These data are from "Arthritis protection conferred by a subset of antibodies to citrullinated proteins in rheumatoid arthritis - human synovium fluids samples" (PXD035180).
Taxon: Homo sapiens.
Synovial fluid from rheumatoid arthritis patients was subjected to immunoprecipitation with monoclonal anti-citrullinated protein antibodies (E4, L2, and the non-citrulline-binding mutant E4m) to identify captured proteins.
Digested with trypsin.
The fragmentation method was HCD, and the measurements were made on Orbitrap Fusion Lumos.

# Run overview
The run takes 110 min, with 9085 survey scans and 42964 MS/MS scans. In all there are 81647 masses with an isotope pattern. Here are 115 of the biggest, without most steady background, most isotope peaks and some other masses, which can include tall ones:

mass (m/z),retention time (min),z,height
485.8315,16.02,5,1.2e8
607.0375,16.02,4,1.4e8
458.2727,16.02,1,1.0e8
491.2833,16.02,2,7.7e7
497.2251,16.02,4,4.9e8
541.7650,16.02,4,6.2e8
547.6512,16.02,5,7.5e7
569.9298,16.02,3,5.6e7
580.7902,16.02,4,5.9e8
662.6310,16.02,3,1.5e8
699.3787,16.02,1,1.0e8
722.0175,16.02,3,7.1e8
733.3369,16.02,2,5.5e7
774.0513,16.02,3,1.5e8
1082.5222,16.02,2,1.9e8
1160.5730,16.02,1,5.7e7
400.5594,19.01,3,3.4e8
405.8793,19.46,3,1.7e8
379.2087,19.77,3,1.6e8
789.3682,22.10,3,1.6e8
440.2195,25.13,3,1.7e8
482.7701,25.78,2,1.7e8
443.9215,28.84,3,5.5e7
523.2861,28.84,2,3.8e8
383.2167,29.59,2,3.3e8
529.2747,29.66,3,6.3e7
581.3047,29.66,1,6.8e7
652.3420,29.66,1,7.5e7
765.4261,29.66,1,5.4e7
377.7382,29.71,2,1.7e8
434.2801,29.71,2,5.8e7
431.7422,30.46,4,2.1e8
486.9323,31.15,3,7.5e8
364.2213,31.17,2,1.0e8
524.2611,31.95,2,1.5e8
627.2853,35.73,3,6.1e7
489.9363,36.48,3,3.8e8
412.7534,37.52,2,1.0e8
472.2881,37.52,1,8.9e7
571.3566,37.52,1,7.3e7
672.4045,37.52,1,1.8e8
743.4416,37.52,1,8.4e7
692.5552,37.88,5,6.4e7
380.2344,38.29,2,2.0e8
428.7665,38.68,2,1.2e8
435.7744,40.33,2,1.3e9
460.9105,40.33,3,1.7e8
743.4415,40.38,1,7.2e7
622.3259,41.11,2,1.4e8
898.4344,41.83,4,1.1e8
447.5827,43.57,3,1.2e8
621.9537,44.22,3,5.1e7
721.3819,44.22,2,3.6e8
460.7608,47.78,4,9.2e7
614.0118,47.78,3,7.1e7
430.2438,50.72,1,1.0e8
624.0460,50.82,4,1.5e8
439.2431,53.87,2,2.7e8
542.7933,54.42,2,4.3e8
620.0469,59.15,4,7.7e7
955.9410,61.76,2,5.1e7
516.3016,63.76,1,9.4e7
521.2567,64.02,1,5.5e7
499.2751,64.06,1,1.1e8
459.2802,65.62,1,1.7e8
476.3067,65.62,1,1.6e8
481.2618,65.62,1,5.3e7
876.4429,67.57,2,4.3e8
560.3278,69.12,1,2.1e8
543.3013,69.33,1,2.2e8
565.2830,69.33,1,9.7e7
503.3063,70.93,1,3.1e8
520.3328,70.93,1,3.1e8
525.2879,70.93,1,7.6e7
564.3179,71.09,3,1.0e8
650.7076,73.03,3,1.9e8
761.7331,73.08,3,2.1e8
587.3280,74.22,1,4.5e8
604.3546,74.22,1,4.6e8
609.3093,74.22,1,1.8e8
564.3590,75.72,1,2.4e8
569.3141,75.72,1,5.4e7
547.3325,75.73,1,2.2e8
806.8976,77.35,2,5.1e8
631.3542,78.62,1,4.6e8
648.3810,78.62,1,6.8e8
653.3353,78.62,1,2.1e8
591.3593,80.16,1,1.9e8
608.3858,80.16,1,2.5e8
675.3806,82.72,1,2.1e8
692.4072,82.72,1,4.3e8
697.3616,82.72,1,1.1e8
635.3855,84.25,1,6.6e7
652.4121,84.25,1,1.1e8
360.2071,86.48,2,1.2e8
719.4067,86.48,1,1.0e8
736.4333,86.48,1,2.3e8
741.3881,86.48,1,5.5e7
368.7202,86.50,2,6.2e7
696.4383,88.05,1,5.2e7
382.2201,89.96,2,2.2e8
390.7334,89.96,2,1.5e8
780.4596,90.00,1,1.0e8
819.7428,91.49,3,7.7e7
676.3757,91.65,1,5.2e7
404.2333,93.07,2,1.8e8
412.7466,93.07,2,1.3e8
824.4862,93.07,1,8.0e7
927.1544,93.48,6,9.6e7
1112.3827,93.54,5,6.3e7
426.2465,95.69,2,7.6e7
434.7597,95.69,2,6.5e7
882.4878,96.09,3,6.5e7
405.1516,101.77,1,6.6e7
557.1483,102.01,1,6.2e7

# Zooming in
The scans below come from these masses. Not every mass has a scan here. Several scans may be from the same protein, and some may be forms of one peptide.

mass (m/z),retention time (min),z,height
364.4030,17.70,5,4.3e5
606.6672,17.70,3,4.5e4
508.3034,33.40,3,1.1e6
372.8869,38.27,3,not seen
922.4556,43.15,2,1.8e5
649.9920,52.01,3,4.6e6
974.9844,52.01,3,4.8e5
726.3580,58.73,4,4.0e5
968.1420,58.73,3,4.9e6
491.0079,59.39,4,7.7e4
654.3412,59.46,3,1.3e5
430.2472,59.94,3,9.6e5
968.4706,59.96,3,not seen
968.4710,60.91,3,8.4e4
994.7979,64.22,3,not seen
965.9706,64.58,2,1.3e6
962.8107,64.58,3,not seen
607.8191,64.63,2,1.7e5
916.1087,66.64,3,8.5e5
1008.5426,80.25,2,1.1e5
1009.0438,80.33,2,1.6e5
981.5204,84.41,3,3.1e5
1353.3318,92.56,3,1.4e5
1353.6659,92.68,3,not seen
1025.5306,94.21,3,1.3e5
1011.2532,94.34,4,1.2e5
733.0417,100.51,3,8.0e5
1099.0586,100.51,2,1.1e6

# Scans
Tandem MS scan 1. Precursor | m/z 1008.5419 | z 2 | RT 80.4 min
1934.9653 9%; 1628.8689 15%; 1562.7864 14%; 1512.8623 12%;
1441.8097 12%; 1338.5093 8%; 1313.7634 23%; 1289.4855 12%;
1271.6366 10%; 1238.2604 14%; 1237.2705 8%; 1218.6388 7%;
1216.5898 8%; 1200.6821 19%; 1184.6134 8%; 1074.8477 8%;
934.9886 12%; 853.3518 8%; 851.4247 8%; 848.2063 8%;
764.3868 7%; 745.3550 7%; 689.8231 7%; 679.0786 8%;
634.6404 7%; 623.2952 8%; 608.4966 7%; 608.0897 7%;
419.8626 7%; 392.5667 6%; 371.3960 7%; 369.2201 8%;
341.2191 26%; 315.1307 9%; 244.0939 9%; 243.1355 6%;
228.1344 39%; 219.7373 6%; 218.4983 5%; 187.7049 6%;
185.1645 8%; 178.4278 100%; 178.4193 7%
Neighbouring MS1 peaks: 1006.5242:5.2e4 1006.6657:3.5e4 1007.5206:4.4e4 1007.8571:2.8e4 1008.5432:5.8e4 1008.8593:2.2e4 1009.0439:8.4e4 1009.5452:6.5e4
Best candidate: LNILNNNYKILQADQEL
Assignment confidence: 90%
Protein: Apolipoprotein L1 (APOL1, O14791)
Matched peaks: y13+ at 1562.7864, b2+ at 228.1344, b3+ at 341.2191, b10+ at 1200.6821, b11+ at 1313.7634, b12+ at 1441.8097, b13+ at 1512.8623, y2-H2O+ at 243.1355, internal QAD at 315.1307

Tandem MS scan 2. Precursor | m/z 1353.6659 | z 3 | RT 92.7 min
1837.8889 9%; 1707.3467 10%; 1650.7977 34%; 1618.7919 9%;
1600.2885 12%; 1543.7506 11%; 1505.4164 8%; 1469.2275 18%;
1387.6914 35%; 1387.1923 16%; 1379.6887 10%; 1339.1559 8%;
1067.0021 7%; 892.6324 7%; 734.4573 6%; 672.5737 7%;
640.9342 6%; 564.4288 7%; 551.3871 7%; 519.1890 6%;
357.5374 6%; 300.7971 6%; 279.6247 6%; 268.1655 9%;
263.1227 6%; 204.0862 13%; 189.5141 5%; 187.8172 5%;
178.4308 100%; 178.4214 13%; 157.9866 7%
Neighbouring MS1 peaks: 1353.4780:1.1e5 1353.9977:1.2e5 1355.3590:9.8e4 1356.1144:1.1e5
Best candidate: ATLVC(cam)TITDFYPGVVTVDWKVDGTPVTQ(deam)GM(ox)ETTQPSK
Assignment confidence: 20%
Other candidates: ATLVC(cam)TITDFYPGVVTVDWKVDGTPVTQGM(ox)ETTQ(deam)PSK 15%; ATLVC(cam)TITDFYP(ox)GVVTVDWKVDGTPVTQ(deam)GMETTQPSK 5%
Same sequence; the site is what is uncertain.
Matched peaks, assuming the first: y25++ at 1339.1559, y26++ at 1387.6914, y27++ at 1469.2275, y29++ at 1600.2885, y30++ at 1650.7977, y31++ at 1707.3467, y33++ at 1837.8889, y30-CH4SO++ at 1618.7919, b3-H2O+ at 268.1655

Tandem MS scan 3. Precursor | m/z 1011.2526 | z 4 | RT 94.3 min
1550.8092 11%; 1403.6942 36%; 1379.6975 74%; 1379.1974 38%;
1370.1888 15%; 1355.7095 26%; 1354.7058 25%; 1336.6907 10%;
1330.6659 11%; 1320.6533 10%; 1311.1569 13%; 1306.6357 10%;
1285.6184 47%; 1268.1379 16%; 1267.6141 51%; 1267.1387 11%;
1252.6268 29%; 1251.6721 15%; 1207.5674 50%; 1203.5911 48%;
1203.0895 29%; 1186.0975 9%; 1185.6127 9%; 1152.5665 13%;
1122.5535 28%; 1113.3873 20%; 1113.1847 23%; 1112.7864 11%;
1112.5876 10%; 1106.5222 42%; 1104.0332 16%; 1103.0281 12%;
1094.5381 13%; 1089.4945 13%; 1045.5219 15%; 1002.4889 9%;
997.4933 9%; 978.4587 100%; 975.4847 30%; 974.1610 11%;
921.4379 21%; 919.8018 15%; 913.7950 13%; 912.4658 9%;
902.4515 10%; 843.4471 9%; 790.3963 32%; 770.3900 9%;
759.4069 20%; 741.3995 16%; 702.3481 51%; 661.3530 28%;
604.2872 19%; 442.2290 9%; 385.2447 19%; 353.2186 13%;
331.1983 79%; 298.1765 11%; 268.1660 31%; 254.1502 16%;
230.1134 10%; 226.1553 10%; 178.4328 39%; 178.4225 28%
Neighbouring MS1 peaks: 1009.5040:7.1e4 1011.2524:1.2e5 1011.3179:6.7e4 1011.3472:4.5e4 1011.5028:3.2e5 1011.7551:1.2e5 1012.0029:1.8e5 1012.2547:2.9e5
Best candidate: ATLVC(cam)TITDFYPGVVTVDWKVDGTPVTQGMETTQPSK
Assignment confidence: 99%
Matched peaks: y3+ at 331.1983, y6+ at 661.3530, y7+ at 790.3963, y8+ at 921.4379, y9+ at 978.4587, y10+ at 1106.5222, y11+ at 1207.5674, y11++ at 604.2872, y12+ at 1306.6357, y13+ at 1403.6942, y13++ at 702.3481, y19++ at 1045.5219, y20++ at 1103.0281, y21++ at 1152.5665, y22++ at 1203.0895, y23++ at 1252.6268, y25++ at 1330.6659, y26++ at 1379.1974, y26+++ at 919.8018, y27+++ at 974.1610, b4+ at 385.2447, b7+ at 759.4069, b9+ at 975.4847, b10+ at 1122.5535, b11+ at 1285.6184, y4-NH3+ at 442.2290, y10-NH3+ at 1089.4945, y26-H2O++ at 1370.1888, b3-H2O+ at 268.1660, b7-H2O+ at 741.3995, b11-H2O+ at 1267.6141, b24-H2O++ at 1311.1569, internal TQ at 230.1134, internal PGV at 254.1502, internal TPV at 298.1765, internal PGVV at 353.2186, y22++ isotope at 1203.5911, y26++ isotope at 1379.6975

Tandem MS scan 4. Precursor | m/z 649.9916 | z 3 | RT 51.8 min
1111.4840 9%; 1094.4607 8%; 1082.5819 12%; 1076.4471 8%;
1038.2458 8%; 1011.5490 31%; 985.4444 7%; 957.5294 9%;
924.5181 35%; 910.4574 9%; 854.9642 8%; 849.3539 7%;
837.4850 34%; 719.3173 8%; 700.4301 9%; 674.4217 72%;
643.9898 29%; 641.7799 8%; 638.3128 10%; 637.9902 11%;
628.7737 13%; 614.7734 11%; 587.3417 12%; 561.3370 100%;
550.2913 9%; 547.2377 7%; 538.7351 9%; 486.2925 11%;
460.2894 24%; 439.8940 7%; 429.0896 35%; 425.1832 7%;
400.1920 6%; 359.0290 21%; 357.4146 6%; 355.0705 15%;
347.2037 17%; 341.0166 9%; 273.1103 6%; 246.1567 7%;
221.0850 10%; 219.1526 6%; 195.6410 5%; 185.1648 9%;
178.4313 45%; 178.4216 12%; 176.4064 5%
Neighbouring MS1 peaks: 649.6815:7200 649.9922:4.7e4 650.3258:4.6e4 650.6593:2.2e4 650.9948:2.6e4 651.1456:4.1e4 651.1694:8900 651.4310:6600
Best candidate: QSNNKYMASSYLTLTAR
Assignment confidence: 99%
Matched peaks: y2+ at 246.1567, y3+ at 347.2037, y4+ at 460.2894, y5+ at 561.3370, y6+ at 674.4217, y7+ at 837.4850, y8+ at 924.5181, y9+ at 1011.5490, y10+ at 1082.5819, y16++ at 910.4574, b10+ at 1111.4840, b7-NH3+ at 849.3539, b7-NH3++ at 425.1832, b10-NH3+ at 1094.4607, b10-H2O++ at 547.2377, b11-H2O++ at 628.7737, p-H2O+++ at 643.9898

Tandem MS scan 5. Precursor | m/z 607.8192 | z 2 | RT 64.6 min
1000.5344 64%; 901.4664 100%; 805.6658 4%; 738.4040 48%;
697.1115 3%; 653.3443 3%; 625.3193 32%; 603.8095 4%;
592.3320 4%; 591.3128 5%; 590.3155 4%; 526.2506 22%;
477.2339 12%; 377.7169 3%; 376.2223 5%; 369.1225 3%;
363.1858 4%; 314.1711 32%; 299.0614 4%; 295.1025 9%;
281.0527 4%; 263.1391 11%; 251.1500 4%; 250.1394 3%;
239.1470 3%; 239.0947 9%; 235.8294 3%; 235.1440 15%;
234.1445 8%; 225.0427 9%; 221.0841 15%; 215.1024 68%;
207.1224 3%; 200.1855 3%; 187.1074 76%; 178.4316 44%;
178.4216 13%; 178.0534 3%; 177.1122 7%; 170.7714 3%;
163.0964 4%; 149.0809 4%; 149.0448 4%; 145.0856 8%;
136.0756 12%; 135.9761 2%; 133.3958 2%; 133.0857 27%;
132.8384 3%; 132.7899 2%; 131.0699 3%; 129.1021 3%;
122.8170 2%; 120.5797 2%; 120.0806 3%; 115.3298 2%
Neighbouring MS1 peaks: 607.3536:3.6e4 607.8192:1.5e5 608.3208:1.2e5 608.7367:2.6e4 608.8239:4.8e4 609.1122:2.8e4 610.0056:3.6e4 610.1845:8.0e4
Best candidate: DVVYLVYESK
Assignment confidence: 99%
Protein: Apolipoprotein L1 (APOL1, O14791)
Matched peaks: y2+ at 234.1445, y3+ at 363.1858, y4+ at 526.2506, y5+ at 625.3193, y6+ at 738.4040, y7+ at 901.4664, y8+ at 1000.5344, b2+ at 215.1024, b3+ at 314.1711, b4+ at 477.2339, b5+ at 590.3155, y1-H2O+ at 129.1021, a2+ at 187.1074, internal VY-CO at 235.1440, internal VY at 263.1391, internal VYL at 376.2223, immonium Y at 136.0756

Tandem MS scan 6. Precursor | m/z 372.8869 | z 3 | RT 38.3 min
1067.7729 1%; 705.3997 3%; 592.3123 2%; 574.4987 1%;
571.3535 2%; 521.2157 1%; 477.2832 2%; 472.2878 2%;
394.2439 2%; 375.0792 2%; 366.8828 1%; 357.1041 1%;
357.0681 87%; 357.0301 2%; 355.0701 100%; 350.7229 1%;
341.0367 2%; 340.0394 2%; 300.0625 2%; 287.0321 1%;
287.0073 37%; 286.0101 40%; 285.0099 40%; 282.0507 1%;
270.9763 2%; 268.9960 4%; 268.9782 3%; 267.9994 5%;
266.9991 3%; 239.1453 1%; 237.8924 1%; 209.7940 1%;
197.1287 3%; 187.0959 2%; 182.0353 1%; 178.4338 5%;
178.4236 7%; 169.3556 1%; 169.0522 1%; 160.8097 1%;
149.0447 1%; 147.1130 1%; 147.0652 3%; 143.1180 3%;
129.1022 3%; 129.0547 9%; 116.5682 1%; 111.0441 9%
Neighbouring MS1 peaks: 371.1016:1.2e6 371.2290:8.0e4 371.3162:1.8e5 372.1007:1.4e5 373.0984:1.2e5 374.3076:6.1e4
Best candidate: QLAVLDKAMK
Assignment confidence: 90%
Protein: Vitamin K-dependent protein S (PROS1, P07225)
Matched peaks: y1+ at 147.1130, y4+ at 477.2832, y4++ at 239.1453, y5+ at 592.3123, y6+ at 705.3997, y1-H2O+ at 129.1022, b4-H2O+ at 394.2439, p-H2O+++ at 366.8828

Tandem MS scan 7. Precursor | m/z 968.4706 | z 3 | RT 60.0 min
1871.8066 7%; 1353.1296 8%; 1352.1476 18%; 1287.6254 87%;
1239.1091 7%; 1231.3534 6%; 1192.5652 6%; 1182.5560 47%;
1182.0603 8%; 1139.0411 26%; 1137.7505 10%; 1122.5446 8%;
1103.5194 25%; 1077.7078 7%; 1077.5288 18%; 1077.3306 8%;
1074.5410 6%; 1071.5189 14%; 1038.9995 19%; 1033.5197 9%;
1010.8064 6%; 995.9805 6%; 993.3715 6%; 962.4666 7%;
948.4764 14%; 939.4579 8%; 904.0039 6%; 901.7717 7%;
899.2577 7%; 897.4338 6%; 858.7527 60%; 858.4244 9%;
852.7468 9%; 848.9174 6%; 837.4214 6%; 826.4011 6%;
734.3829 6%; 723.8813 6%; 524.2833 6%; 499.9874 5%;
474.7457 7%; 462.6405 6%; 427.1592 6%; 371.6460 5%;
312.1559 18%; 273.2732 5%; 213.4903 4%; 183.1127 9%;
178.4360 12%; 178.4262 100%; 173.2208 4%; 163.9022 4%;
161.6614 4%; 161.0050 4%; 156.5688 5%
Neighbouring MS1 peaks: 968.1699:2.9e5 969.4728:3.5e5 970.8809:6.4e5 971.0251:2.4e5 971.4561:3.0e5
Best candidate: VTEPISAESGEQVERVN(deam)EPSILEM(ox)SR
Assignment confidence: 80%
Other candidates: VTEPISAESGEQ(deam)VERVNEPSILEM(ox)SR 5%
Same sequence; the site is what is uncertain.
Protein: Apolipoprotein L1 (APOL1, O14791)
Matched peaks, assuming the first: y8+ at 948.4764, y8++ at 474.7457, y9+ at 1077.5288, y10+ at 1192.5652, y18++ at 1038.9995, y19++ at 1103.5194, y20++ at 1139.0411, y21++ at 1182.5560, y22++ at 1239.1091, y23++ at 1287.6254, y23+++ at 858.7527, y24++ at 1352.1476, y24+++ at 901.7717, y19-CH4SO++ at 1071.5189, b2-H2O+ at 183.1127, b3-H2O+ at 312.1559, p-H2O+++ at 962.4666

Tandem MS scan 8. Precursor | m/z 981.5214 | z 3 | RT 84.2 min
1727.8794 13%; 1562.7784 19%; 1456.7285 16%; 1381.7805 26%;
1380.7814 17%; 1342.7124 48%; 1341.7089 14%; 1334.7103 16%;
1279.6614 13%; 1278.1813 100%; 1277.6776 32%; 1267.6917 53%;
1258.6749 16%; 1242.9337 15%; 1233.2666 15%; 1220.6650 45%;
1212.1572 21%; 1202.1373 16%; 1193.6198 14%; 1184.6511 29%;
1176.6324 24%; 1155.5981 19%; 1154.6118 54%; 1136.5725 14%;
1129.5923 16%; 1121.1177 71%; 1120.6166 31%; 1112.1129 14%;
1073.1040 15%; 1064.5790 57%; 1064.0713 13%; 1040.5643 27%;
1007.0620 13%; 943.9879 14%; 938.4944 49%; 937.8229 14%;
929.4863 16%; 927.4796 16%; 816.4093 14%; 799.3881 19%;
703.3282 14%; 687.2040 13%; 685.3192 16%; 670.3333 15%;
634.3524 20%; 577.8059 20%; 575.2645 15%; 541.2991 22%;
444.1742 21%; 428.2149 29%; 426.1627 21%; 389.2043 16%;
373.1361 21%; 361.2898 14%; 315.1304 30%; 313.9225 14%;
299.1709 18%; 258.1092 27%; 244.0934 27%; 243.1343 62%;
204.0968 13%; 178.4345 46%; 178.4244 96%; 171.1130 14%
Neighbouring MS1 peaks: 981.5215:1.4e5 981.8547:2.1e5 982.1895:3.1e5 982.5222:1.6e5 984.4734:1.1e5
Against scan 1, this peptide measures about 926.47 Da heavier. The peaks in common include scan 1's y13+. Moved by the same mass: scan 1's b2+ to 1154.6118 (b10+ here), b3+ to 1267.6917 (b11+ here).
Best candidate: VAQELEEKLNILNNNYKILQADQEL
Assignment confidence: 99%
Protein: Apolipoprotein L1 (APOL1, O14791)
Matched peaks: y3+ at 389.2043, y5+ at 575.2645, y6+ at 703.3282, y7+ at 816.4093, y8+ at 929.4863, y10+ at 1220.6650, y11+ at 1334.7103, y13+ at 1562.7784, b2+ at 171.1130, b3+ at 299.1709, b4+ at 428.2149, b5+ at 541.2991, b6+ at 670.3333, b7+ at 799.3881, b8+ at 927.4796, b9+ at 1040.5643, b10+ at 1154.6118, b10++ at 577.8059, b11+ at 1267.6917, b11++ at 634.3524, b12+ at 1380.7814, b18++ at 1064.0713, b19++ at 1120.6166, b20++ at 1184.6511, b22++ at 1277.6776, b23++ at 1341.7089, y2-H2O+ at 243.1343, y6-H2O+ at 685.3192, b19-NH3++ at 1112.1129, internal DQ at 244.0934, internal QE at 258.1092, internal QAD at 315.1304, internal DQE at 373.1361, internal ADQE at 444.1742, b19++ isotope at 1121.1177, b12+ isotope at 1381.7805

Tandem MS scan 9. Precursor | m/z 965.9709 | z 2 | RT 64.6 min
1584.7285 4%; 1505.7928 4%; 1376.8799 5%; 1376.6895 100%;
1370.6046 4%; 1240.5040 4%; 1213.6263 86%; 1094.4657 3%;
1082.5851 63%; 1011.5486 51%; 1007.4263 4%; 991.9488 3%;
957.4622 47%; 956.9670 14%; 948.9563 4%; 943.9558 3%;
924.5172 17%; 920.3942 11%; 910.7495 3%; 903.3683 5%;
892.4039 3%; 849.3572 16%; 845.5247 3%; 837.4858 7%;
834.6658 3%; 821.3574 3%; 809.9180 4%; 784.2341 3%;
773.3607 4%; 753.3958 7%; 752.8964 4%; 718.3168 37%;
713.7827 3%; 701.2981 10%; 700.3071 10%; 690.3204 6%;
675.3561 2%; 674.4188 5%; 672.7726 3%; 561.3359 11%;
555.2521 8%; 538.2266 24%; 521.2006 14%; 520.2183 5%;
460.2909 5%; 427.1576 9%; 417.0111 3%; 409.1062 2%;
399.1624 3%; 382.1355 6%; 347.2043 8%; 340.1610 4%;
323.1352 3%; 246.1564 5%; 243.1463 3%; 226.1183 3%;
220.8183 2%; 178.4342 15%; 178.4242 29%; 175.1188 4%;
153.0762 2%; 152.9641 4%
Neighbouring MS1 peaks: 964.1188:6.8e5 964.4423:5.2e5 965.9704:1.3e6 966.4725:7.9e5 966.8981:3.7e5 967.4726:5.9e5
Against scan 4, the neutral mass is about 17.03 Da lighter. The peaks in common include scan 4's y3+, y4+, y5+, y6+, y7+, y8+, y9+ and y10+. Shifted by that mass: scan 4's b10+ to 1094.4657.
Best candidate: (pyro)-QSNNKYMASSYLTLTAR
Assignment confidence: 99%
Matched peaks: y1+ at 175.1188, y2+ at 246.1564, y3+ at 347.2043, y4+ at 460.2909, y5+ at 561.3359, y6+ at 674.4188, y7+ at 837.4858, y8+ at 924.5172, y9+ at 1011.5486, y10+ at 1082.5851, y11+ at 1213.6263, y12+ at 1376.6895, y13++ at 752.8964, y14++ at 809.9180, b4+ at 427.1576, b5+ at 555.2521, b6+ at 718.3168, b7+ at 849.3572, b8+ at 920.3942, b9+ at 1007.4263, b10+ at 1094.4657, b12+ at 1370.6046, b14+ at 1584.7285, b5-NH3+ at 538.2266, b6-H2O+ at 700.3071, b8-NH3+ at 903.3683, b11-NH3+ at 1240.5040, a4+ at 399.1624, a6+ at 690.3204, a7+ at 821.3574, a8+ at 892.4039, p-H2O++ at 956.9670, p-NH3++ at 957.4622, internal NK at 243.1463, y13++ isotope at 753.3958

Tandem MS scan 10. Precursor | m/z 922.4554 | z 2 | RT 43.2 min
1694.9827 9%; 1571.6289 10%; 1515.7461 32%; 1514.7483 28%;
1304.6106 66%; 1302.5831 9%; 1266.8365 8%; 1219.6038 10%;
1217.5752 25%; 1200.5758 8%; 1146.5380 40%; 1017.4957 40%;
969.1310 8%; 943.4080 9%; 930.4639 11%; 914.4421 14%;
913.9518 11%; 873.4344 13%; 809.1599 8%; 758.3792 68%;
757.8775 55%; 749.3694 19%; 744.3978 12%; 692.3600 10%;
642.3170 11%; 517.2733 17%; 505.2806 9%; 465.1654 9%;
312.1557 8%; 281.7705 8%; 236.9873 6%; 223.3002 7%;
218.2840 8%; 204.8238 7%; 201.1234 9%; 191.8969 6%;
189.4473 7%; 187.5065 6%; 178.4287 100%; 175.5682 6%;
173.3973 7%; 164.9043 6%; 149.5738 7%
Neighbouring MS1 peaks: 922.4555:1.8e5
Best candidate: VTEPISAESGEQVERVN
Assignment confidence: 99%
Protein: Apolipoprotein L1 (APOL1, O14791)
Matched peaks: y4+ at 517.2733, y6+ at 744.3978, y7+ at 873.4344, y8+ at 930.4639, y9+ at 1017.4957, y10+ at 1146.5380, y11+ at 1217.5752, y12+ at 1304.6106, y14+ at 1514.7483, y14++ at 757.8775, b2+ at 201.1234, b9+ at 914.4421, y14-NH3++ at 749.3694, b3-H2O+ at 312.1557, p-NH3++ at 913.9518, y14++ isotope at 758.3792, y14+ isotope at 1515.7461

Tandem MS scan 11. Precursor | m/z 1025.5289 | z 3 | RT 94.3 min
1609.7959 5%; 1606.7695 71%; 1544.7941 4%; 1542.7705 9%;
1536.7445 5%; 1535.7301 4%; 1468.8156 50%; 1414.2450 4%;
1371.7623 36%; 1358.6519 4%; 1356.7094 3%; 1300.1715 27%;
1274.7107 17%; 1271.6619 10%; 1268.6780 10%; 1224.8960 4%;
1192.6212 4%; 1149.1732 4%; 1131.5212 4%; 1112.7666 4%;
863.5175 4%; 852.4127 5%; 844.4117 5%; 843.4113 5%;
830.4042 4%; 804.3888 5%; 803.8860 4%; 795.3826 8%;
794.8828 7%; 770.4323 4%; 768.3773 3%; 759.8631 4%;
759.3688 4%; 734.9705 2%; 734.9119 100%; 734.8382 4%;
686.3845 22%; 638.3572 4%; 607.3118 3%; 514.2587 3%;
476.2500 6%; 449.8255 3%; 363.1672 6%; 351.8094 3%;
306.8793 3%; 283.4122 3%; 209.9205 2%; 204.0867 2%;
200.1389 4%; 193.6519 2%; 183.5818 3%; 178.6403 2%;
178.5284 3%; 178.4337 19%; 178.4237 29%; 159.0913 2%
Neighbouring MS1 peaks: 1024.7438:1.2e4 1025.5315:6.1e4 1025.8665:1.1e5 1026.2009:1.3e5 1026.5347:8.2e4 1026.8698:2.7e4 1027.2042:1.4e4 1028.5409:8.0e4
Best candidate: FTNIGPDTM(ox)RVTWAPPPSIDLTNFLVR
Assignment confidence: 90%
Protein: Fibronectin (FN1, P02751)
Matched peaks: y11+ at 1274.7107, y12+ at 1371.7623, y12++ at 686.3845, y13+ at 1468.8156, y13++ at 734.9119, y14++ at 770.4323, y22++ at 1271.6619, y23++ at 1300.1715, y24++ at 1356.7094, b3+ at 363.1672, b4+ at 476.2500, b13+ at 1535.7301, b14+ at 1606.7695, b14++ at 803.8860, b15++ at 852.4127, b10-H2O+ at 1131.5212, b13-H2O++ at 759.3688, b13-NH3++ at 759.8631, b14-CH4SO+ at 1542.7705, b14-H2O++ at 794.8828, b15-H2O++ at 843.4113, internal PPPSID at 607.3118, immonium W at 159.0913, b14-H2O++ isotope at 795.3826, b14++ isotope at 804.3888, b13+ isotope at 1536.7445

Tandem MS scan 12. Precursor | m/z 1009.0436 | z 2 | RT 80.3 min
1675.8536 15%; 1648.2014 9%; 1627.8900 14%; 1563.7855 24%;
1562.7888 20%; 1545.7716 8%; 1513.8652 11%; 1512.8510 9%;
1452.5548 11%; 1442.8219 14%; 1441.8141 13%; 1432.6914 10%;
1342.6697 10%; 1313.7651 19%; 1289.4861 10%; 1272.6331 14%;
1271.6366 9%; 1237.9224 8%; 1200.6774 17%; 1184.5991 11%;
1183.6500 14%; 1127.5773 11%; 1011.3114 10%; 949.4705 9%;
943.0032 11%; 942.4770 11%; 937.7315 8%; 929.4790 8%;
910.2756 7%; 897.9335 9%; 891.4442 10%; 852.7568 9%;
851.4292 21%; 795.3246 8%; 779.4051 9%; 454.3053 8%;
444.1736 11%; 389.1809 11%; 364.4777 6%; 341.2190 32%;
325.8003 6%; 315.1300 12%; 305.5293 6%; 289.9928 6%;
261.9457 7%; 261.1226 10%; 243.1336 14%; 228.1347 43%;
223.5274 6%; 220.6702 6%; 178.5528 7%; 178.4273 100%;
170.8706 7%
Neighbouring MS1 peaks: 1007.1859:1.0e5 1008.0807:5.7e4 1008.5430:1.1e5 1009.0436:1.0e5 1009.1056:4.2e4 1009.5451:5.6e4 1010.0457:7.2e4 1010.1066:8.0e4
Best candidate: LNILNNNYKILQADQEL picked at isotope +1
Assignment confidence: 99%
Protein: Apolipoprotein L1 (APOL1, O14791)
Matched peaks: y8+ at 929.4790, y13+ at 1562.7888, y14+ at 1675.8536, b2+ at 228.1347, b3+ at 341.2190, b4+ at 454.3053, b10+ at 1200.6774, b11+ at 1313.7651, b12+ at 1441.8141, b13+ at 1512.8510, b14+ at 1627.8900, b16++ at 943.0032, y2-H2O+ at 243.1336, y13-NH3+ at 1545.7716, b7-NH3+ at 779.4051, b8-NH3+ at 942.4770, b10-NH3+ at 1183.6500, internal QAD at 315.1300, internal ADQE at 444.1736, b12+ isotope at 1442.8219, b13+ isotope at 1513.8652, y13+ isotope at 1563.7855

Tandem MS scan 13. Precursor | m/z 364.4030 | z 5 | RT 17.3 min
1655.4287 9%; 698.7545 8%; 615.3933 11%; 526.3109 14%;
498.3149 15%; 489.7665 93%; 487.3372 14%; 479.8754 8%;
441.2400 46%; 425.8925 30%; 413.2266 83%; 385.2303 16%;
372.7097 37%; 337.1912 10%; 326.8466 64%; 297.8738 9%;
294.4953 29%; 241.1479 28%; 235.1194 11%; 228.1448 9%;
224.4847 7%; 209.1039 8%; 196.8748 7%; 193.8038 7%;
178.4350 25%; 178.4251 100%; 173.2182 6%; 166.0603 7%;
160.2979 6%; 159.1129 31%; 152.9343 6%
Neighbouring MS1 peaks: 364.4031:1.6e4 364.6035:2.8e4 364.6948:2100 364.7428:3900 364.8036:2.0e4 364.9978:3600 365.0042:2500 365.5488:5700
Best candidate: ARANLQSVPHASASRPR
Assignment confidence: 90%
Protein: Apolipoprotein L1 (APOL1, O14791)
Matched peaks: y6++ at 337.1912, y7++ at 372.7097, y8++ at 441.2400, y8+++ at 294.4953, y9++ at 489.7665, y9+++ at 326.8466, b2+ at 228.1448, b4+ at 413.2266, b5+ at 526.3109, a4+ at 385.2303, a5+ at 498.3149, internal HA at 209.1039, internal PH at 235.1194

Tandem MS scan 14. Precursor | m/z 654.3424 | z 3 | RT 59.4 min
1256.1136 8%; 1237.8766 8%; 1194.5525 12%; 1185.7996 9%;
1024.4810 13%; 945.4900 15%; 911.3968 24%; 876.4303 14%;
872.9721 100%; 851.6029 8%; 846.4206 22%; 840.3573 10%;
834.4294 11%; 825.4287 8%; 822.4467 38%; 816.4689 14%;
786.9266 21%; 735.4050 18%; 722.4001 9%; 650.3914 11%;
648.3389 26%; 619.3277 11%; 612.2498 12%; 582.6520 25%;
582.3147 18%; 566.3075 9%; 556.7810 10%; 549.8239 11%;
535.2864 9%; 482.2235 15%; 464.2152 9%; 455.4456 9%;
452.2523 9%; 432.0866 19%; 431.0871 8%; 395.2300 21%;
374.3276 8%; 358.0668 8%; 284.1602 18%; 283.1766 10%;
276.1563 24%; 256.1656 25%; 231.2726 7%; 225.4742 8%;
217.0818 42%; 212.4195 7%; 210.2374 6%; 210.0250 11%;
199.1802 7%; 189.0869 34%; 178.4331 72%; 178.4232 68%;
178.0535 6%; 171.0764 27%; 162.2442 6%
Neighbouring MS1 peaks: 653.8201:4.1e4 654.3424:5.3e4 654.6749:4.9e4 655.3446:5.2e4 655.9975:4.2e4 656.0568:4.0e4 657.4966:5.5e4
Best candidate: SETAEELKKVAQELEEK
Assignment confidence: 90%
Protein: Apolipoprotein L1 (APOL1, O14791)
Matched peaks: y2+ at 276.1563, y7+ at 846.4206, y8+ at 945.4900, y12++ at 722.4001, y13++ at 786.9266, y14++ at 822.4467, y15++ at 872.9721, y15+++ at 582.3147, b2+ at 217.0818, b15-H2O++ at 834.4294, a2+ at 189.0869, p-H2O+++ at 648.3389, y15+++ isotope at 582.6520

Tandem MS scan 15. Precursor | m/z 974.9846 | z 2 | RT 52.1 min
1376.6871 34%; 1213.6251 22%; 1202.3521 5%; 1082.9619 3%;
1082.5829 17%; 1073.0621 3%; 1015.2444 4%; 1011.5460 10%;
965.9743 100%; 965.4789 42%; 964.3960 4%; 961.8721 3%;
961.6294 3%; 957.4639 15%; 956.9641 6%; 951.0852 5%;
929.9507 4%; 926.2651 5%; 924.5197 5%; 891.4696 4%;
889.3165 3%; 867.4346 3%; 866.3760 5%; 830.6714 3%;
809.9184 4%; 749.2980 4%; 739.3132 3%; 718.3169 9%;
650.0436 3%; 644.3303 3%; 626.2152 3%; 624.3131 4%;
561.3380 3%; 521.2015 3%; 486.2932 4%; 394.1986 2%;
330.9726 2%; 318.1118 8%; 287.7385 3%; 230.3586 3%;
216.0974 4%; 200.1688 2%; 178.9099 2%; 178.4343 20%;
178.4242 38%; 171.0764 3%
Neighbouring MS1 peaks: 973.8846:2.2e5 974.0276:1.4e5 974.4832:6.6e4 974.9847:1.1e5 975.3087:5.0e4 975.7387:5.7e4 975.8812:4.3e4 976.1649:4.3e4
Best candidate: QSNNKYMASSYLTLTAR picked at isotope +1
Assignment confidence: 99%
Matched peaks: y5+ at 561.3380, y8+ at 924.5197, y9+ at 1011.5460, y10+ at 1082.5829, y11+ at 1213.6251, y12+ at 1376.6871, y14++ at 809.9184, b2+ at 216.0974, b7+ at 866.3760, b6-NH3+ at 718.3169, p-H2O++ at 965.4789, p-NH3++ at 965.9743

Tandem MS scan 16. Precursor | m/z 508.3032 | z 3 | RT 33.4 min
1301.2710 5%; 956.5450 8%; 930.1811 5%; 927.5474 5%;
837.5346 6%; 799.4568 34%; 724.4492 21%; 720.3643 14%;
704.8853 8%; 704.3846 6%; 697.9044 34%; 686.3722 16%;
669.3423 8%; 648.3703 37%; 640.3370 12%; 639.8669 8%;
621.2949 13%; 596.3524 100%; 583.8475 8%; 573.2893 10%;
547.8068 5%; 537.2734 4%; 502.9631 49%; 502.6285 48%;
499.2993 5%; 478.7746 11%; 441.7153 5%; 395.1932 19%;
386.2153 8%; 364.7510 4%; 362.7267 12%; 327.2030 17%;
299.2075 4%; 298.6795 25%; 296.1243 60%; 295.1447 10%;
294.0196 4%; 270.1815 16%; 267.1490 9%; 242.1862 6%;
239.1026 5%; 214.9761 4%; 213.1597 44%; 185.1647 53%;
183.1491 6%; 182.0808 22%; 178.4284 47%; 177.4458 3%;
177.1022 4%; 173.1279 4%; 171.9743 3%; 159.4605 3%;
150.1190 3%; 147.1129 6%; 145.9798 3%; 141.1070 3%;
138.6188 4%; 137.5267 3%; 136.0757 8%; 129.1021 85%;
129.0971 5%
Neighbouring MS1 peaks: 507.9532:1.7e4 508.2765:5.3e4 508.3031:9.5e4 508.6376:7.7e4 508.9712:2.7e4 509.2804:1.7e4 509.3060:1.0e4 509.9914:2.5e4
Best candidate: KVESELIKPINPR
Assignment confidence: 99%
Protein: Vitamin K-dependent protein S (PROS1, P07225)
Matched peaks: y3+ at 386.2153, y4+ at 499.2993, y5+ at 596.3524, y5++ at 298.6795, y6+ at 724.4492, y6++ at 362.7267, y7+ at 837.5346, y10++ at 583.8475, y11++ at 648.3703, y12++ at 697.9044, b5+ at 573.2893, b6+ at 686.3722, b7+ at 799.4568, b8+ at 927.5474, b6-NH3+ at 669.3423, p-NH3+++ at 502.6285, p-NH3+++ isotope at 502.9631

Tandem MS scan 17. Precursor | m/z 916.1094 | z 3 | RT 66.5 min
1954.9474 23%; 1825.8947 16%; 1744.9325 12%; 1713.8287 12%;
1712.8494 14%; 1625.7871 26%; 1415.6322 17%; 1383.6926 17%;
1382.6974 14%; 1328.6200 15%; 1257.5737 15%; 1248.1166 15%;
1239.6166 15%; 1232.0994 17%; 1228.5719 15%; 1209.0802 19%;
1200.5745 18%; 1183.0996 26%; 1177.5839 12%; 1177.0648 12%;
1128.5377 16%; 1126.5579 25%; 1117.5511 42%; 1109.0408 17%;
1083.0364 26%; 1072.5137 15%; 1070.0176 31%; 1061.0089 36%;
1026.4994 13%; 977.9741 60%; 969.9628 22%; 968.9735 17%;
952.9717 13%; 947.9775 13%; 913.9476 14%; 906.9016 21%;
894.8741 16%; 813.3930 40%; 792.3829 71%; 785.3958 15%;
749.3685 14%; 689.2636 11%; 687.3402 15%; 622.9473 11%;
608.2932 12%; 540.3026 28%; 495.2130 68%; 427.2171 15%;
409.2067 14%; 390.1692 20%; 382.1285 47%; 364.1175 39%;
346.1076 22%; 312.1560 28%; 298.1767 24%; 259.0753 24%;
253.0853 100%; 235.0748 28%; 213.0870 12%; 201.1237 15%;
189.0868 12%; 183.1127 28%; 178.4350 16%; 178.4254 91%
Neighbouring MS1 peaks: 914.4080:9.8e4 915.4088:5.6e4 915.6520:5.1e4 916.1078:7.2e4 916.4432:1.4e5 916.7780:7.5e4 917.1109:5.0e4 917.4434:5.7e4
Best candidate: VTEPISAESGEQVERVNEPSILEM(ox)S
Assignment confidence: 99%
Protein: Apolipoprotein L1 (APOL1, O14791)
Matched peaks: y2+ at 253.0853, y3+ at 382.1285, y4+ at 495.2130, y5+ at 608.2932, y7+ at 792.3829, y22++ at 1209.0802, b2+ at 201.1237, b4+ at 427.2171, b5+ at 540.3026, b12+ at 1228.5719, b17+ at 1825.8947, b18+ at 1954.9474, b18++ at 977.9741, b19++ at 1026.4994, b20++ at 1070.0176, b21++ at 1126.5579, b22++ at 1183.0996, y2-CH4SO+ at 189.0868, y2-H2O+ at 235.0748, y3-H2O+ at 364.1175, y22-NH3++ at 1200.5745, b2-H2O+ at 183.1127, b3-H2O+ at 312.1560, b4-H2O+ at 409.2067, b18-H2O++ at 968.9735, b20-H2O++ at 1061.0089, b21-H2O++ at 1117.5511, internal PIS at 298.1767, internal LEM(ox) at 390.1692, internal PSILEM(ox) at 687.3402

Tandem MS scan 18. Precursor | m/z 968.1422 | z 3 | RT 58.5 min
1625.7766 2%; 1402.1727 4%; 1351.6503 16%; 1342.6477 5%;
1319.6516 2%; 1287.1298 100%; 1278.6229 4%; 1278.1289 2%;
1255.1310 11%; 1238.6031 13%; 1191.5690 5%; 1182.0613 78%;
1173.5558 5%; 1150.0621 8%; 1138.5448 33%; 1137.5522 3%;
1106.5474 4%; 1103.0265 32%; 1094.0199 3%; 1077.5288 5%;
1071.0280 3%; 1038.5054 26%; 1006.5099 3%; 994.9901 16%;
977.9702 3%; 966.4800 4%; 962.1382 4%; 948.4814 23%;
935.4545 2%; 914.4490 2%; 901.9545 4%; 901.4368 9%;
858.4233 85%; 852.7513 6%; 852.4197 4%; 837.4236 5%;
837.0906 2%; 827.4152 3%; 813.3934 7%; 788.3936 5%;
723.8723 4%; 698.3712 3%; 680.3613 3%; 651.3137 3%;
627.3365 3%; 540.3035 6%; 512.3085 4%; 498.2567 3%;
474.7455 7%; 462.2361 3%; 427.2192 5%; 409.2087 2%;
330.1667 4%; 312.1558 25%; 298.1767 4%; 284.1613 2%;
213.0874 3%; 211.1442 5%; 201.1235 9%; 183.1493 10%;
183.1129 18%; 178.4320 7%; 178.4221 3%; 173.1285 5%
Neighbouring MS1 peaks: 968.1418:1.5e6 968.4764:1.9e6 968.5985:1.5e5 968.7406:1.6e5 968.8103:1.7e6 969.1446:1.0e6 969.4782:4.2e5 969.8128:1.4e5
Compared with scan 17, the neutral mass is about 156.10 Da heavier. The peaks in common include scan 17's b2+, b4+, b5+ and b18++. Moved by the same mass, divided by the ion's charge: that scan's y4+ to 651.3137 (y5+ here), y7+ to 948.4814 (y8+ here), y22++ to 1287.1298 (y23++ here).
Best candidate: VTEPISAESGEQVERVNEPSILEM(ox)SR
Assignment confidence: 99%
Protein: Apolipoprotein L1 (APOL1, O14791)
Matched peaks: y5+ at 651.3137, y8+ at 948.4814, y8++ at 474.7455, y9+ at 1077.5288, y10+ at 1191.5690, y12++ at 723.8723, y13++ at 788.3936, y15++ at 901.9545, y16++ at 966.4800, y17++ at 994.9901, y18++ at 1038.5054, y19++ at 1103.0265, y20++ at 1138.5448, y21++ at 1182.0613, y22++ at 1238.6031, y23++ at 1287.1298, y23+++ at 858.4233, y24++ at 1351.6503, y24+++ at 901.4368, y25++ at 1402.1727, b2+ at 201.1235, b3+ at 330.1667, b4+ at 427.2192, b5+ at 540.3035, b6+ at 627.3365, b7+ at 698.3712, b8+ at 827.4152, b9+ at 914.4490, b18++ at 977.9702, y10-H2O+ at 1173.5558, y18-CH4SO++ at 1006.5099, y19-CH4SO++ at 1071.0280, y19-H2O++ at 1094.0199, y20-CH4SO++ at 1106.5474, y21-CH4SO++ at 1150.0621, y23-CH4SO++ at 1255.1310, y23-H2O++ at 1278.1289, y23-NH3++ at 1278.6229, y24-CH4SO++ at 1319.6516, y24-H2O++ at 1342.6477, b2-H2O+ at 183.1129, b3-H2O+ at 312.1558, b4-H2O+ at 409.2087, b7-H2O+ at 680.3613, a2+ at 173.1285, a5+ at 512.3085, p-H2O+++ at 962.1382, internal PI-CO at 183.1493, internal PI at 211.1442, internal PIS at 298.1767, internal PISAE at 498.2567

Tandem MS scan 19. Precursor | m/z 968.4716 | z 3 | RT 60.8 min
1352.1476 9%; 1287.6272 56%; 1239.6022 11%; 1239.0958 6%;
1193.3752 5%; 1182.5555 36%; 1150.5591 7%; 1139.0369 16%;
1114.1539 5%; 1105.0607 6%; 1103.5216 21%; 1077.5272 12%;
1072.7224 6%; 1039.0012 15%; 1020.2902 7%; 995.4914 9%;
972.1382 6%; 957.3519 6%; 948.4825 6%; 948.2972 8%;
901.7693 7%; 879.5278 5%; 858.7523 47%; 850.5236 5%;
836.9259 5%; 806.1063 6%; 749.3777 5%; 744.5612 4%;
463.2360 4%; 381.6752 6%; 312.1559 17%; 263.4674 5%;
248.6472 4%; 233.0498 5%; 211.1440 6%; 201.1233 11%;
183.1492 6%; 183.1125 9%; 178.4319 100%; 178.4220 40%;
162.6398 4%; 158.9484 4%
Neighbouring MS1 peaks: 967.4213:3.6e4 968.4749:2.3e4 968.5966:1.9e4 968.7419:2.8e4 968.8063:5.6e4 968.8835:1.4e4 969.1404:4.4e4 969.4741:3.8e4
Compared with scan 18, the neutral mass is about 0.99 Da heavier. Shared peaks include that scan's b2+, y8+ and y9+. Moved by the same mass, divided by the ion's charge: that scan's y17++ to 995.4914, y18++ to 1039.0012, y19++ to 1103.5216, y20++ to 1139.0369, y21++ to 1182.5555.
Best candidate: VTEPISAESGEQVERVN(deam)EPSILEM(ox)SR
Assignment confidence: 70%
Other candidates: VTEPISAESGEQ(deam)VERVNEPSILEM(ox)SR 15%
Same sequence; the site is what is uncertain.
Protein: Apolipoprotein L1 (APOL1, O14791)
Matched peaks, assuming the first: y8+ at 948.4825, y9+ at 1077.5272, y17++ at 995.4914, y18++ at 1039.0012, y19++ at 1103.5216, y20++ at 1139.0369, y21++ at 1182.5555, y22++ at 1239.0958, y23++ at 1287.6272, y23+++ at 858.7523, y24++ at 1352.1476, y24+++ at 901.7693, b2+ at 201.1233, y21-CH4SO++ at 1150.5591, b2-H2O+ at 183.1125, b3-H2O+ at 312.1559, b23-NH3++ at 1239.6022, internal PI-CO at 183.1492, internal PI at 211.1440

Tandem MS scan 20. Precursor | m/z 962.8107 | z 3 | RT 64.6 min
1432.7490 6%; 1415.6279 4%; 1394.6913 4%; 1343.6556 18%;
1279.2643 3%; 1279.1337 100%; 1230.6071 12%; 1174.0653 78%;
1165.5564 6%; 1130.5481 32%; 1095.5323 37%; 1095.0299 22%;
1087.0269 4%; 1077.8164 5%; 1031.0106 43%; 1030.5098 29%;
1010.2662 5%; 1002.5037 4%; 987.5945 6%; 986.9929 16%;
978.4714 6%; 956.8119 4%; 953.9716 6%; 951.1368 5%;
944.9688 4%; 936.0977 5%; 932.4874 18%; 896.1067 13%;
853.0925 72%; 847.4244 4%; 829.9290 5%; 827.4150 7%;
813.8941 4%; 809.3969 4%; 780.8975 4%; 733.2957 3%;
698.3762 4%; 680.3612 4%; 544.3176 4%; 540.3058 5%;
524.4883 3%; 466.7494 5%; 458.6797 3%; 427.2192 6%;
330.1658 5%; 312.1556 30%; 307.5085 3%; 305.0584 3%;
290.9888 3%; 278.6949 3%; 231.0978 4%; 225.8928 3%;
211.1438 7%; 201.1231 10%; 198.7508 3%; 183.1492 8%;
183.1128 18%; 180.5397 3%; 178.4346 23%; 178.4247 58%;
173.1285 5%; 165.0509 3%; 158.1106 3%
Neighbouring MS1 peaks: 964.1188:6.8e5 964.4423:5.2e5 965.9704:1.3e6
Relative to scan 18, the neutral mass is about 15.99 Da lighter. Recurring here: that scan's b2+, b3+, b4+, b5+, b7+ and b8+. Shifted by that mass, divided by the ion's charge: that scan's y8+ to 932.4874, y8++ to 466.7494, y17++ to 986.9929, y18++ to 1030.5098, y19++ to 1095.0299.
Best candidate: VTEPISAESGEQVERVNEPSILEMSR
Assignment confidence: 90%
Protein: Apolipoprotein L1 (APOL1, O14791)
Matched peaks: y8+ at 932.4874, y8++ at 466.7494, y14++ at 829.9290, y17++ at 986.9929, y18++ at 1030.5098, y19++ at 1095.0299, y20++ at 1130.5481, y21++ at 1174.0653, y22++ at 1230.6071, y23++ at 1279.1337, y23+++ at 853.0925, y24++ at 1343.6556, y24+++ at 896.1067, b2+ at 201.1231, b3+ at 330.1658, b4+ at 427.2192, b5+ at 540.3058, b7+ at 698.3762, b8+ at 827.4150, y17-NH3++ at 978.4714, y21-NH3++ at 1165.5564, b2-H2O+ at 183.1128, b3-H2O+ at 312.1556, b7-H2O+ at 680.3612, b16-H2O++ at 847.4244, a2+ at 173.1285, p-H2O+++ at 956.8119, internal PI-CO at 183.1492, internal PI at 211.1438, internal TE at 231.0978, y18++ isotope at 1031.0106, y19++ isotope at 1095.5323

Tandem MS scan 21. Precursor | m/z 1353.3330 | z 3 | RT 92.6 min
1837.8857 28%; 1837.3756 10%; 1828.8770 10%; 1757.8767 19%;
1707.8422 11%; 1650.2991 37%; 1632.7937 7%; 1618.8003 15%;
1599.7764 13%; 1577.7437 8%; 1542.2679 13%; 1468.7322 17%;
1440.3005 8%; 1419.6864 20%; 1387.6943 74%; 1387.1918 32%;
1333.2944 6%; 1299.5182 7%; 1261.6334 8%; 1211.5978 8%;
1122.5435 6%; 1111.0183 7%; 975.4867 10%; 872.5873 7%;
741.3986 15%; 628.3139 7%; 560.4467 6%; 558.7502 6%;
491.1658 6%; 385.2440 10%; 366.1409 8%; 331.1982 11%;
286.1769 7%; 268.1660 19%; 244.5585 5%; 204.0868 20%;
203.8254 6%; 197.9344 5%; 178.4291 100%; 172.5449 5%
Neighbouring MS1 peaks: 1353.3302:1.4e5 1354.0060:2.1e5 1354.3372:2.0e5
Against scan 3, the neutral mass is about 16.00 Da heavier. Shared peaks include scan 3's b4+, b9+, b10+ and y3+. Shifted by that mass, divided by the ion's charge: scan 3's y13+ to 1419.6864, y20++ to 1111.0183, y26++ to 1387.1918.
Best candidate: ATLVC(cam)TITDFYPGVVTVDWKVDGTPVTQGM(ox)ETTQPSK
Assignment confidence: 90%
Matched peaks: y3+ at 331.1982, y13+ at 1419.6864, y15+ at 1577.7437, y20++ at 1111.0183, y26++ at 1387.1918, y28++ at 1542.2679, y29++ at 1599.7764, y30++ at 1650.2991, y33++ at 1837.3756, b3+ at 286.1769, b4+ at 385.2440, b9+ at 975.4867, b10+ at 1122.5435, b27++ at 1468.7322, y33-NH3++ at 1828.8770, b3-H2O+ at 268.1660, b6-H2O+ at 628.3139, b7-H2O+ at 741.3986, y26++ isotope at 1387.6943, y33++ isotope at 1837.8857

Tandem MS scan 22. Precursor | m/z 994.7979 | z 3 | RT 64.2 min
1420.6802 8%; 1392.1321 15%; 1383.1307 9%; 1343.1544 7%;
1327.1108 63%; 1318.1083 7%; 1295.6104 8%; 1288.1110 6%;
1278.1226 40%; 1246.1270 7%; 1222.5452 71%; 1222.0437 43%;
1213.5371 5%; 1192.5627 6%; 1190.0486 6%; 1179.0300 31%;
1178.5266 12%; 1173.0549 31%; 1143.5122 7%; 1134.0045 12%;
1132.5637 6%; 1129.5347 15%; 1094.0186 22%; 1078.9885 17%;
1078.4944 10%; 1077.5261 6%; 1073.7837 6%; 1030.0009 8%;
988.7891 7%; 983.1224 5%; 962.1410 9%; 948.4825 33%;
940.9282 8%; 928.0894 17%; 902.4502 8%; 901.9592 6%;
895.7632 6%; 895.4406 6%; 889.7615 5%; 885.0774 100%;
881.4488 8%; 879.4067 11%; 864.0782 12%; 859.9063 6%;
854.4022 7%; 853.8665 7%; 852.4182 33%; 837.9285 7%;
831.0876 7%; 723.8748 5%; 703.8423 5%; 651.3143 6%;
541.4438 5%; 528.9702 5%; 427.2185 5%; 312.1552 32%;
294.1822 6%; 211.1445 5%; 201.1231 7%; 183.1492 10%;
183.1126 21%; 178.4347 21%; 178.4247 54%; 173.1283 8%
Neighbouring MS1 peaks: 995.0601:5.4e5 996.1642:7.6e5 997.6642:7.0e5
Relative to scan 18, the neutral mass is about 79.97 Da heavier. The peaks in common include scan 18's b2+, b4+, y5+, y8+, y9+, y12++ and y15++. Moved by the same mass, divided by the ion's charge: scan 18's y18++ to 1078.4944, y20++ to 1178.5266, y21++ to 1222.0437, y23++ to 1327.1108, y23+++ to 885.0774.
Best candidate: VTEPISAES(ph)GEQVERVNEPSILEM(ox)SR
Assignment confidence: 95%
Protein: Apolipoprotein L1 (APOL1, O14791)
Matched peaks: y5+ at 651.3143, y8+ at 948.4825, y9+ at 1077.5261, y12++ at 723.8748, y14++ at 837.9285, y15++ at 901.9592, y18++ at 1078.4944, y20++ at 1178.5266, y21++ at 1222.0437, y23++ at 1327.1108, y23+++ at 885.0774, y24+++ at 928.0894, b2+ at 201.1231, b4+ at 427.2185, y19-H3PO4++ at 1094.0186, y19-H2O++ at 1134.0045, y20-H3PO4++ at 1129.5347, y21-H3PO4++ at 1173.0549, y21-CH4SO++ at 1190.0486, y21-NH3++ at 1213.5371, y23-H3PO4++ at 1278.1226, y23-H2O++ at 1318.1083, y24-NH3++ at 1383.1307, b2-H2O+ at 183.1126, b3-H2O+ at 312.1552, a2+ at 173.1283, p-H3PO4+++ at 962.1410, p-H2O+++ at 988.7891, internal PI-CO at 183.1492, internal PI at 211.1445, y18++ isotope at 1078.9885, y20++ isotope at 1179.0300, y21++ isotope at 1222.5452

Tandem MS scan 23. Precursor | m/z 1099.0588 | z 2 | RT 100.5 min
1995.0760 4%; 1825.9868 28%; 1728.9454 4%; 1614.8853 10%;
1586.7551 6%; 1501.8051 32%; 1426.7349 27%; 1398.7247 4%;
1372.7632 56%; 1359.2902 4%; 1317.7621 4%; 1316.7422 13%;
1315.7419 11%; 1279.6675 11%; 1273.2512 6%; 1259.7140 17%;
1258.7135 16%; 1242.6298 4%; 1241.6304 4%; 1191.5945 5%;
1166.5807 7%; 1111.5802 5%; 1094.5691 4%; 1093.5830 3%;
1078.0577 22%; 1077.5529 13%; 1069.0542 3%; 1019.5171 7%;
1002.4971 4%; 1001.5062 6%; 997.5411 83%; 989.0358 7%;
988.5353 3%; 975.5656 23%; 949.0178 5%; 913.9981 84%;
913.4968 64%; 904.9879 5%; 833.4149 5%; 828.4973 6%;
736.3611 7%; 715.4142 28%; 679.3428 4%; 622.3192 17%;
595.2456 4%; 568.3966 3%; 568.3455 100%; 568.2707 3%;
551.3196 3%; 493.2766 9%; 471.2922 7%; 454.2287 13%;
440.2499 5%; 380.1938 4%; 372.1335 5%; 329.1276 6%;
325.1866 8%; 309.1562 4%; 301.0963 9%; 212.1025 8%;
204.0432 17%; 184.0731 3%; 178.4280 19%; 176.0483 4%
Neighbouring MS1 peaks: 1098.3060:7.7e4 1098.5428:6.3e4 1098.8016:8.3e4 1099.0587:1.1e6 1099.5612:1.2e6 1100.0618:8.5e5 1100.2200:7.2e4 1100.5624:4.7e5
Best candidate: (carb)-C(cam)PAPNLEGGPSVFIFPPNIK
Assignment confidence: 90%
Matched peaks: y4+ at 471.2922, y5+ at 568.3455, y6+ at 715.4142, y7+ at 828.4973, y8+ at 975.5656, y11+ at 1258.7135, y12+ at 1315.7419, y13+ at 1372.7632, y14+ at 1501.8051, y15+ at 1614.8853, y16+ at 1728.9454, y17+ at 1825.9868, y17++ at 913.4968, y18++ at 949.0178, y19++ at 997.5411, b1+ at 204.0432, b2+ at 301.0963, b3+ at 372.1335, y5-NH3+ at 551.3196, y17-NH3++ at 904.9879, y19-H2O++ at 988.5353, y19-NH3++ at 989.0358, a1+ at 176.0483, internal PN at 212.1025, internal PPN at 309.1562, internal PNL at 325.1866, internal PAPN at 380.1938, internal PNLE at 454.2287, internal PAPNL at 493.2766, internal PNLEGG at 568.2707, internal PAPNLE at 622.3192, y17++ isotope at 913.9981, y11+ isotope at 1259.7140, y12+ isotope at 1316.7422

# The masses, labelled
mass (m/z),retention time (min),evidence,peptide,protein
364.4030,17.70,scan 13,ARANLQSVPHASASRPR,APOL1
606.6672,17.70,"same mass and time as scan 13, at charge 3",ARANLQSVPHASASRPR,APOL1
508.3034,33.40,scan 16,KVESELIKPINPR,PROS1
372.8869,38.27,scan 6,QLAVLDKAMK,PROS1
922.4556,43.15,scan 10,VTEPISAESGEQVERVN,APOL1
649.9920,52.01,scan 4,QSNNKYMASSYLTLTAR,-
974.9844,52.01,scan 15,QSNNKYMASSYLTLTAR picked at isotope +1,-
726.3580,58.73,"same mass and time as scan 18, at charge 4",VTEPISAESGEQVERVNEPSILEM(ox)SR,APOL1
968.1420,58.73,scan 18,VTEPISAESGEQVERVNEPSILEM(ox)SR,APOL1
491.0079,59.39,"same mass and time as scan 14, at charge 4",SETAEELKKVAQELEEK,APOL1
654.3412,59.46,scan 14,SETAEELKKVAQELEEK,APOL1
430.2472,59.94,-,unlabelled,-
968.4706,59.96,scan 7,VTEPISAESGEQVERVN(deam)EPSILEM(ox)SR (site uncertain),APOL1
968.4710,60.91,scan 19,VTEPISAESGEQVERVN(deam)EPSILEM(ox)SR (site uncertain),APOL1
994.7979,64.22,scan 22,VTEPISAES(ph)GEQVERVNEPSILEM(ox)SR,APOL1
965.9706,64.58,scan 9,(pyro)-QSNNKYMASSYLTLTAR,-
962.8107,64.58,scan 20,VTEPISAESGEQVERVNEPSILEMSR,APOL1
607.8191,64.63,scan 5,DVVYLVYESK,APOL1
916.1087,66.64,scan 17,VTEPISAESGEQVERVNEPSILEM(ox)S,APOL1
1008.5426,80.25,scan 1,LNILNNNYKILQADQEL,APOL1
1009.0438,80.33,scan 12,LNILNNNYKILQADQEL picked at isotope +1,APOL1
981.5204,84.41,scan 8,VAQELEEKLNILNNNYKILQADQEL,APOL1
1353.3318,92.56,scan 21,ATLVC(cam)TITDFYPGVVTVDWKVDGTPVTQGM(ox)ETTQPSK,-
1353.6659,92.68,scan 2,ATLVC(cam)TITDFYPGVVTVDWKVDGTPVTQ(deam)GM(ox)ETTQPSK (only a guess),-
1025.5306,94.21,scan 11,FTNIGPDTM(ox)RVTWAPPPSIDLTNFLVR,FN1
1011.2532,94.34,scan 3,ATLVC(cam)TITDFYPGVVTVDWKVDGTPVTQGMETTQPSK,-
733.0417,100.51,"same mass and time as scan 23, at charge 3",(carb)-C(cam)PAPNLEGGPSVFIFPPNIK,-
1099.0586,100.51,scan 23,(carb)-C(cam)PAPNLEGGPSVFIFPPNIK,-

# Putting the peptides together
- Scans 1, 5, 7, 8, 10, 12, 13, 14, 17, 18, 19, 20 and 22: 8 peptides of Apolipoprotein L1 (APOL1, O14791). These scans cover residues 289-331, 348-357 and 365-398 of its 398 residues.
- Scans 6 and 16: 2 peptides of Vitamin K-dependent protein S (PROS1, P07225). These scans cover residues 433-445 and 603-612 of its 676 residues.